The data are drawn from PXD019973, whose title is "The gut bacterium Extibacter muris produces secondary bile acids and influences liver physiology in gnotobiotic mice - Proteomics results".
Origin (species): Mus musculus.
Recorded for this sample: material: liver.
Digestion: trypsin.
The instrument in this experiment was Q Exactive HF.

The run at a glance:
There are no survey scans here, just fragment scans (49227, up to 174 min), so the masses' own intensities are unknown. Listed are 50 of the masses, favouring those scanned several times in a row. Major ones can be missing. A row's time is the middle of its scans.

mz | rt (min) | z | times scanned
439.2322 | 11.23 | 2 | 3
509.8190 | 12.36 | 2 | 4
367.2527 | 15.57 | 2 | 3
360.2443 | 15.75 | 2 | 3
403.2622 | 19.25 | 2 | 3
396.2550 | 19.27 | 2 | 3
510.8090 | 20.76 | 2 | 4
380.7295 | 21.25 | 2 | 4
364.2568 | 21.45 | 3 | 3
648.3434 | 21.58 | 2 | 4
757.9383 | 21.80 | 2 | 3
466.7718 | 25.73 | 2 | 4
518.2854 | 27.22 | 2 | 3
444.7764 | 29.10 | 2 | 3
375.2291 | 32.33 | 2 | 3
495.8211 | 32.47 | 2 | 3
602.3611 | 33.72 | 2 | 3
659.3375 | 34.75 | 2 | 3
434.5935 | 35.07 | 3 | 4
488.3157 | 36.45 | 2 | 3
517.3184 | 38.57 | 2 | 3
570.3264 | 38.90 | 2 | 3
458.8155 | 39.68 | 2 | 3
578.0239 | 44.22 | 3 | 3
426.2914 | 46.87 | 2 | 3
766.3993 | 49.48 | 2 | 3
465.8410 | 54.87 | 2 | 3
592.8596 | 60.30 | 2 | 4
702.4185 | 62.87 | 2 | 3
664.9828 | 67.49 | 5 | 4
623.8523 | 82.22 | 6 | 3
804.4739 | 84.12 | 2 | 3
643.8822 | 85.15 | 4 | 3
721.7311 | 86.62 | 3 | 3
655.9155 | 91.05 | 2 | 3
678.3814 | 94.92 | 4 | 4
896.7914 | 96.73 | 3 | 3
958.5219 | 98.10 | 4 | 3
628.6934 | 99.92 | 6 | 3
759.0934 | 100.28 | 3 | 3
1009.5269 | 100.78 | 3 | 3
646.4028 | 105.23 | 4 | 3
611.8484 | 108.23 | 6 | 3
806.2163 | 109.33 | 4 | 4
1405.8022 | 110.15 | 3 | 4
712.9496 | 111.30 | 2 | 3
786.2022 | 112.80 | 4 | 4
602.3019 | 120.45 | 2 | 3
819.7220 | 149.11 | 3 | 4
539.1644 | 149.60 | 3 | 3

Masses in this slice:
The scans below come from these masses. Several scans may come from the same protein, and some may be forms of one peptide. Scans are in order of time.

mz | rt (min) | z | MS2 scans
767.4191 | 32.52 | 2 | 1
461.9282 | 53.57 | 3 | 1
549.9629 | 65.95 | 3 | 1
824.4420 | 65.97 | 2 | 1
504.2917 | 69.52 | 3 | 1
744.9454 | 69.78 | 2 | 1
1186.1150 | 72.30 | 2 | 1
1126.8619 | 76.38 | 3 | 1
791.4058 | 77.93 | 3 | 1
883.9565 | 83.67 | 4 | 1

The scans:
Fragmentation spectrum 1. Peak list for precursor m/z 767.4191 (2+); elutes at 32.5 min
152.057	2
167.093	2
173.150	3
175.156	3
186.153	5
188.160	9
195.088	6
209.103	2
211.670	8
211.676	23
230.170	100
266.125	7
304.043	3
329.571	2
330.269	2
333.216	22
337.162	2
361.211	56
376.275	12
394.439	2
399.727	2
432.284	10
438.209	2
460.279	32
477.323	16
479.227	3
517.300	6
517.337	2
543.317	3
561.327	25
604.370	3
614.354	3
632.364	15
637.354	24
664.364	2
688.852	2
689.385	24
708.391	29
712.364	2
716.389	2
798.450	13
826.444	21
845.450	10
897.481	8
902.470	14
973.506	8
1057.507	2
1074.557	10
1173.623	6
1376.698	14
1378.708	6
Best hit: (tmt)-MVTAGHAC(cam)TK(tmt) [very high]
From: Fructose-bisphosphate aldolase B (Aldob, Q91Y97)
Identified fragments: 167.09 GH-CO internal, 195.09 GH internal, 209.10 HA internal, 230.17 cleaved tag, 266.13 AGH internal, 333.22 a1, 337.16 AGHA internal, 361.21 b1, 376.28 y1, 432.28 a2, 460.28 b2, 477.32 y2, 543.32 b3-H2O, 561.33 b3, 604.37 a4, 614.35 b4-H2O, 632.36 b4, 637.35 y3, 689.39 b5, 708.39 y4, 798.45 a6, 826.44 b6, 845.45 y5, 897.48 b7, 902.47 y6, 973.51 y7, 1057.51 b8, 1074.56 y8, 1173.62 y9

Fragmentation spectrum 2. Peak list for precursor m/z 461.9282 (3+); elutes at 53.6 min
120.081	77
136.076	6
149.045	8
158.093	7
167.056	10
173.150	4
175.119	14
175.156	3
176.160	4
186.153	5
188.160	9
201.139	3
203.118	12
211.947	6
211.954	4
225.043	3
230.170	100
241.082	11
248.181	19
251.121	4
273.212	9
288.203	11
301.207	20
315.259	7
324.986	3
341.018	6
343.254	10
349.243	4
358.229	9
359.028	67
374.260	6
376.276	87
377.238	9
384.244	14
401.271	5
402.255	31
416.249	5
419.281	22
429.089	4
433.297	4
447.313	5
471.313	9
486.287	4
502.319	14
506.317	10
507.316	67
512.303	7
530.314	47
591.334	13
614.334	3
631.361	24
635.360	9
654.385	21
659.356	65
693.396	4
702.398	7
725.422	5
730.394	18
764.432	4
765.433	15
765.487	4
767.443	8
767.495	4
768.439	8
Best hit: (tmt)-ATQEAFMK(tmt) [very high]
From: Fructose-bisphosphate aldolase B (Aldob, Q91Y97)
Identified fragments: 120.08 imm F, 230.17 cleaved tag, 273.21 a1, 301.21 b1, 374.26 a2, 376.28 y1, 384.24 b2-H2O, 402.26 b2, 502.32 a3, 507.32 y2, 512.30 b3-H2O, 530.31 b3, 631.36 a4, 654.39 y3, 659.36 b4, 702.40 a5, 725.42 y4, 730.39 b5

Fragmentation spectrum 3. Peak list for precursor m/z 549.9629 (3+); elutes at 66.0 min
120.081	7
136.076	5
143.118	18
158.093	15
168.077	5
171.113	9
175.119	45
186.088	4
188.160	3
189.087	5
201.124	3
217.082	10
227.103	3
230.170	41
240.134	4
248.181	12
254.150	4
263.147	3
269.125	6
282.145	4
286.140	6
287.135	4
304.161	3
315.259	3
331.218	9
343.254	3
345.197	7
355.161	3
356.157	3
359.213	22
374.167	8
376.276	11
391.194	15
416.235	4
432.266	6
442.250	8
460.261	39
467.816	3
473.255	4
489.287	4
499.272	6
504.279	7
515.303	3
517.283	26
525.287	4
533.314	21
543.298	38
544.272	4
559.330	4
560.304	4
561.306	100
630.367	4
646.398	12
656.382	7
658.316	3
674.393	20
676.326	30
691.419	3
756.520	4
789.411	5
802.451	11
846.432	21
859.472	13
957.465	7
Best hit: (tmt)-ETTIQGLDGLSER [very high]
From: Fructose-bisphosphate aldolase B (Aldob, Q91Y97)
Identified fragments: 143.12 GL-CO internal, 158.09 y1-NH3, 171.11 GL internal, 175.12 y1, 186.09 QG internal, 189.09 SE-CO internal, 201.12 LS internal, 217.08 SE internal, 230.17 cleaved tag, 286.14 GLD internal, 287.14 y2-NH3, 304.16 y2, 331.22 a1, 359.21 b1, 374.17 y3-NH3, 391.19 y3, 432.27 a2, 442.25 b2-H2O, 460.26 b2, 504.28 y4, 533.31 a3, 543.30 b3-H2O, 544.27 y5-NH3, 561.31 b3, 646.40 a4, 656.38 b4-H2O, 658.32 y6-H2O, 674.39 b4, 676.33 y6, 789.41 y7, 802.45 b5, 846.43 y8, 859.47 b6, 957.47 y9-NH3

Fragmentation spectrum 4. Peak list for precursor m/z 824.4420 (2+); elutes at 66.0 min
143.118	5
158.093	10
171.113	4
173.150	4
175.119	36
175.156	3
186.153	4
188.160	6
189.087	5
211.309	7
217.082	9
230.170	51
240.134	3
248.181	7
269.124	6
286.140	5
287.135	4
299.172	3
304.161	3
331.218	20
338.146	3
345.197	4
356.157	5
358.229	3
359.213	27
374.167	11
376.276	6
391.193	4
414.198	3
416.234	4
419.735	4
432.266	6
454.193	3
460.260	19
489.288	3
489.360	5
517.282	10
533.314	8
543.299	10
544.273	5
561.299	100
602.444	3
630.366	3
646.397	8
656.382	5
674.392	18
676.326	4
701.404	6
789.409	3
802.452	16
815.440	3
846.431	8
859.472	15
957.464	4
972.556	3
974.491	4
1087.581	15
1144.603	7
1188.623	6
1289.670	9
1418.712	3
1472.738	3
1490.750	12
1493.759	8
Same neutral mass as scan 3, at another charge and at about the same time. The peaks in common include scan 3's b5, b6, y1, y2, y3, y6, y7 and y8.
Best hit: (tmt)-ETTIQGLDGLSER [very high]
From: Fructose-bisphosphate aldolase B (Aldob, Q91Y97)
Identified fragments: 143.12 GL-CO internal, 158.09 y1-NH3, 171.11 GL internal, 175.12 y1, 189.09 SE-CO internal, 217.08 SE internal, 230.17 cleaved tag, 286.14 GLD internal, 287.14 y2-NH3, 299.17 IQG internal, 304.16 y2, 331.22 a1, 359.21 b1, 374.17 y3-NH3, 391.19 y3, 414.20 QGLD internal, 432.27 a2, 460.26 b2, 533.31 a3, 543.30 b3-H2O, 544.27 y5-NH3, 646.40 a4, 656.38 b4-H2O, 674.39 b4, 676.33 y6, 789.41 y7, 802.45 b5, 815.44 parent-H2O++, 846.43 y8, 859.47 b6, 957.46 y9-NH3, 972.56 b7, 974.49 y9, 1087.58 b8, 1144.60 b9, 1188.62 y11, 1289.67 y12

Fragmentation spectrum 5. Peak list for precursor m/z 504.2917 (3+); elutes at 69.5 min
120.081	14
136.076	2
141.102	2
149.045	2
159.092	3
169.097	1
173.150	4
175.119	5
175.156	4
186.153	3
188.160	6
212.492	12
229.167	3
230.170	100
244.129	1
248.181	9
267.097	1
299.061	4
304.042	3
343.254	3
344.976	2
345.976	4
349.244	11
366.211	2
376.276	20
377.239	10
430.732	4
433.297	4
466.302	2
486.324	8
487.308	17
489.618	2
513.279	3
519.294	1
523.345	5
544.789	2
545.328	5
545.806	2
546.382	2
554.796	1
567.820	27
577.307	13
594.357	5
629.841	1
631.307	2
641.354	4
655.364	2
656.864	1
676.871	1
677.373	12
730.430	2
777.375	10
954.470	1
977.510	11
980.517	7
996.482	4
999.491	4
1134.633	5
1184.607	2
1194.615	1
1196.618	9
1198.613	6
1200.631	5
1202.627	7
Best hit: (tmt)-FPALTPEQK(tmt) and a sodium ion in place of a proton (+21.982 Da), position not fixed by the fragments [high]
From: Fructose-bisphosphate aldolase B (Aldob, Q91Y97)
Identified fragments: 120.08 imm F, 230.17 cleaved tag, 349.24 a1, 376.28 y1, 377.24 b1, 486.32 y2-H2O, 487.31 y2-NH3, 519.29 y7++, 545.33 b3, 567.82 y8++, 631.31 PALTPE(na) internal, 655.36 y3, 1134.63 y8

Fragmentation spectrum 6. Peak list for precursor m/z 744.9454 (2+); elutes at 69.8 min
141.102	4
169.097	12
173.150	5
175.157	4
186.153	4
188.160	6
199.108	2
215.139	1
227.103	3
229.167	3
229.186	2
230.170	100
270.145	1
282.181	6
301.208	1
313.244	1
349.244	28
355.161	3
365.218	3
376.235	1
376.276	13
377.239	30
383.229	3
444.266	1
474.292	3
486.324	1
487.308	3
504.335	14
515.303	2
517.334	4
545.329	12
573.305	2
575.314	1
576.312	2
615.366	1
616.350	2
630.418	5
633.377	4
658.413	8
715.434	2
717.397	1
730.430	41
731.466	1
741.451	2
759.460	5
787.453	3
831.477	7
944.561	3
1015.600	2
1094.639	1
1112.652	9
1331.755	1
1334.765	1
Against scan 5, this peptide measures about 21.98 Da lighter. Recurring here: scan 5's b1, b3 and y1. Moved by the same mass: that scan's y3 to 633.38, y8 to 1112.65.
Best hit: (tmt)-FPALTPEQK(tmt) [very high]
From: Fructose-bisphosphate aldolase B (Aldob, Q91Y97)
Identified fragments: 141.10 PA-CO internal, 169.10 PA internal, 199.11 TP internal, 215.14 LT internal, 227.10 PE internal, 230.17 cleaved tag, 282.18 PAL internal, 349.24 a1, 355.16 PEQ internal, 376.28 y1, 377.24 b1, 383.23 PALT internal, 474.29 b2, 486.32 y2-H2O, 487.31 y2-NH3, 504.34 y2, 517.33 a3, 545.33 b3, 615.37 y3-H2O, 616.35 y3-NH3, 630.42 a4, 633.38 y3, 658.41 b4, 730.43 y4, 731.47 a5, 741.45 b5-H2O, 759.46 b5, 831.48 y5, 944.56 y6, 1015.60 y7, 1094.64 y8-H2O, 1112.65 y8

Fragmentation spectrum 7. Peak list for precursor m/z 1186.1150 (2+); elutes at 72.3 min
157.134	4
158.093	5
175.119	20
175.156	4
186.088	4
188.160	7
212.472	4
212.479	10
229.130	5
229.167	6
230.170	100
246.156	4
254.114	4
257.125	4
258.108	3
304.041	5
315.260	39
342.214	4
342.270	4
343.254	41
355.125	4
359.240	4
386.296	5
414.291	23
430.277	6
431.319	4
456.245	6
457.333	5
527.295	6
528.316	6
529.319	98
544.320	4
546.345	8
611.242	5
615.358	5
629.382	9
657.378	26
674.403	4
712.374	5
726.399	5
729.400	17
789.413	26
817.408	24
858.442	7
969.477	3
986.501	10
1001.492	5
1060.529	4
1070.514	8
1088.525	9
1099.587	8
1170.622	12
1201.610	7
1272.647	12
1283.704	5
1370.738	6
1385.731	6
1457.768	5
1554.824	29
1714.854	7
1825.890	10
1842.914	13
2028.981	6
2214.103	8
Best hit: (tmt)-IADQC(cam)PSSLAIQENANALAR [very high]
From: Fructose-bisphosphate aldolase B (Aldob, Q91Y97)
Identified fragments: 158.09 y1-NH3, 175.12 y1, 186.09 NA internal, 229.13 y2-NH3, 230.17 cleaved tag, 246.16 y2, 257.13 ANA internal, 258.11 QE internal, 315.26 a1, 342.21 y3-NH3, 343.25 b1, 359.24 y3, 386.30 a2, 414.29 b2, 430.28 y4, 456.25 PSSLA internal, 527.30 y5-NH3, 529.32 b3, 544.32 y5, 615.36 y6, 629.38 a4, 657.38 b4, 712.37 y7-NH3, 729.40 y7, 789.41 a5, 817.41 b5, 858.44 y8, 969.48 y9-NH3, 986.50 y9, 1001.49 b7, 1060.53 a8, 1070.51 b8-H2O, 1088.53 b8, 1099.59 y10, 1170.62 y11, 1201.61 b9, 1272.65 b10, 1283.70 y12, 1370.74 y13, 1385.73 b11, 1457.77 y14, 1554.82 y15, 1714.85 y16, 1825.89 y17-NH3, 1842.91 y17, 2028.98 y19

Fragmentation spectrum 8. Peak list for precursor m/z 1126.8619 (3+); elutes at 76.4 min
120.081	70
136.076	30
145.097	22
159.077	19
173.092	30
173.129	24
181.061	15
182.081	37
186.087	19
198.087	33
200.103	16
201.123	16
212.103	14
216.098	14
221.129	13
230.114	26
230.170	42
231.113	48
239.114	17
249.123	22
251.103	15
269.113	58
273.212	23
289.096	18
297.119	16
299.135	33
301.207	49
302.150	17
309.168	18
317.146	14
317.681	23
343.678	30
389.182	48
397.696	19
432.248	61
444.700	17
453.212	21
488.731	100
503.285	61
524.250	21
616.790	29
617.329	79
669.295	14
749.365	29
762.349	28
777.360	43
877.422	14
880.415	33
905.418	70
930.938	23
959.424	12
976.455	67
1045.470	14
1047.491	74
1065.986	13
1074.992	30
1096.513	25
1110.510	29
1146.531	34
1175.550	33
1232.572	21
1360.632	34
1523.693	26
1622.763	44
Best hit: (tmt)-AMANC(cam)QAAQGQYVHTGSSGAAATQSLFTASY [very high]
From: Fructose-bisphosphate aldolase B (Aldob, Q91Y97)
Identified fragments: 120.08 imm F, 136.08 imm Y, 145.10 AT-CO internal, 159.08 TG internal, 173.09 AT internal, 173.13 SL-CO internal, 182.08 y1, 186.09 AN internal, 198.09 QS-H2O internal, 200.10 QA internal, 201.12 SL internal, 212.10 TQ-H2O internal, 216.10 QS internal, 221.13 FT-CO internal, 230.11 TQ internal, 230.17 cleaved tag, 231.11 FT-H2O internal, 239.11 HT internal, 249.12 FT internal, 251.10 y2-H2O, 269.11 y2, 273.21 a1, 289.10 C(cam)Q internal, 299.14 TQS-H2O internal, 301.21 b1, 317.15 TQS internal, 432.25 b2, 503.29 b3, 617.33 b4, 749.37 a5, 777.36 b5, 877.42 a6, 880.42 b14++, 905.42 b6, 930.94 b15++, 959.42 b7-NH3, 976.46 b7, 1047.49 b8, 1065.99 b19-H2O++, 1074.99 b19++, 1110.51 b20++, 1175.55 b9, 1232.57 b10, 1360.63 b11, 1523.69 b12, 1622.76 b13

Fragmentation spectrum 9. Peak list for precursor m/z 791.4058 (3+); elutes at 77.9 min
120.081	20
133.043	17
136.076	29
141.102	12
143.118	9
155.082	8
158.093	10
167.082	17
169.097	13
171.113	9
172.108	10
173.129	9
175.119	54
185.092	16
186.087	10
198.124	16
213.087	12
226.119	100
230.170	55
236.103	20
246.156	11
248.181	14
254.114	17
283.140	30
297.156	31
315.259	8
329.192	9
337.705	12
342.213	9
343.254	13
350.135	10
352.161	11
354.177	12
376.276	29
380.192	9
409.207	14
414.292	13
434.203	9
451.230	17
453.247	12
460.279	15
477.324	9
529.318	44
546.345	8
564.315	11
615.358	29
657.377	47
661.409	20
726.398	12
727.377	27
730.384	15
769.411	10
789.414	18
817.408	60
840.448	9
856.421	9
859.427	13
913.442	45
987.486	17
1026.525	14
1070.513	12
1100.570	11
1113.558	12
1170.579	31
Compared with scan 7, this peptide measures about 0.98 Da heavier. The peaks in common include scan 7's b1, b2, b3, b4, b5, y1, y2 and y6. Moved by the same mass: scan 7's y7 to 730.38, y8 to 859.43, y9 to 987.49, y10 to 1100.57.
Best hit: (tmt)-IADQC(cam)PSSLAIQEN(deam)ANALAR [very high]
From: Fructose-bisphosphate aldolase B (Aldob, Q91Y97)
Identified fragments: 133.04 imm C(cam), 158.09 y1-NH3, 175.12 y1, 230.17 cleaved tag, 246.16 y2, 315.26 a1, 342.21 y3-NH3, 343.25 b1, 414.29 b2, 529.32 b3, 615.36 y6, 657.38 b4, 730.38 y7, 789.41 a5, 817.41 b5, 859.43 y8, 913.44 y17-H2O++, 987.49 y9, 1070.51 b8-H2O, 1100.57 y10

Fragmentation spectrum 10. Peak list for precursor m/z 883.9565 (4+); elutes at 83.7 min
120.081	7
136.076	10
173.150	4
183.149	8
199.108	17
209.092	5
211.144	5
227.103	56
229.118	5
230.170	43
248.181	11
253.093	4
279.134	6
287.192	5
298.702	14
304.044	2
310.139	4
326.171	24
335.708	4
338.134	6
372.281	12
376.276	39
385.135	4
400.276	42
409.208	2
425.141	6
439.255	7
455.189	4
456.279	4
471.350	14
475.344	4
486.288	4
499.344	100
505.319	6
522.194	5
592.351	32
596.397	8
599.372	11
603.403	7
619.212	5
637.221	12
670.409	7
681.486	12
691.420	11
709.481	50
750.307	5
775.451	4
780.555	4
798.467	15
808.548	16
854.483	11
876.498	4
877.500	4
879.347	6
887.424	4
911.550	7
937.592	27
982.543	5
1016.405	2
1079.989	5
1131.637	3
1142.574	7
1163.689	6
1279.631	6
Best hit: (tmt)-GLVPIVEPEVLPDGDHDLEHC(cam)QYVSEK(tmt) [very high]
From: Fructose-bisphosphate aldolase B (Aldob, Q91Y97)
Identified fragments: 136.08 imm Y, 183.15 PI-CO internal, 199.11 EP-CO internal, 209.09 EP-H2O internal, 211.14 PI internal, 227.10 EP internal, 229.12 VE internal, 230.17 cleaved tag, 253.09 DH internal, 287.19 b1, 326.17 VEP internal, 372.28 a2, 376.28 y1, 385.14 PDGD internal, 400.28 b2, 425.14 DGDH internal, 439.26 PIVE internal, 471.35 a3, 499.34 b3, 505.32 y2, 522.19 PDGDH internal, 592.35 y3, 596.40 b4, 637.22 PDGDHD internal, 681.49 a5, 691.42 y4, 709.48 b5, 780.56 a6, 808.55 b6, 854.48 y5, 887.42 y12++, 937.59 b7, 982.54 y6, 1142.57 y7, 1163.69 b9, 1279.63 y8

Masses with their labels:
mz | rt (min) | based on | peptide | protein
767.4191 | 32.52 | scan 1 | (tmt)-MVTAGHAC(cam)TK(tmt) | Aldob
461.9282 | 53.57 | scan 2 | (tmt)-ATQEAFMK(tmt) | Aldob
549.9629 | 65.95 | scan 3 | (tmt)-ETTIQGLDGLSER | Aldob
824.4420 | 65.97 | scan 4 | (tmt)-ETTIQGLDGLSER | Aldob
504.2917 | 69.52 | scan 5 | (tmt)-FPALTPEQK(tmt) and a sodium ion in place of a proton (+21.982 Da), position not fixed by the fragments | Aldob
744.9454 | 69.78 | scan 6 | (tmt)-FPALTPEQK(tmt) | Aldob
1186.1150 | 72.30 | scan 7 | (tmt)-IADQC(cam)PSSLAIQENANALAR | Aldob
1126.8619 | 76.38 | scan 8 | (tmt)-AMANC(cam)QAAQGQYVHTGSSGAAATQSLFTASY | Aldob
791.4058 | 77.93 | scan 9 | (tmt)-IADQC(cam)PSSLAIQEN(deam)ANALAR | Aldob
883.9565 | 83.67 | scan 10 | (tmt)-GLVPIVEPEVLPDGDHDLEHC(cam)QYVSEK(tmt) | Aldob

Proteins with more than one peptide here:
- Scans 1, 2, 3, 4, 5, 6, 7, 8, 9 and 10: 7 peptides of Fructose-bisphosphate aldolase B (Aldob, Q91Y97). These scans cover residues 5-13, 122-134, 154-173, 182-208, 233-242, 323-330 and 332-362 of its 364 residues.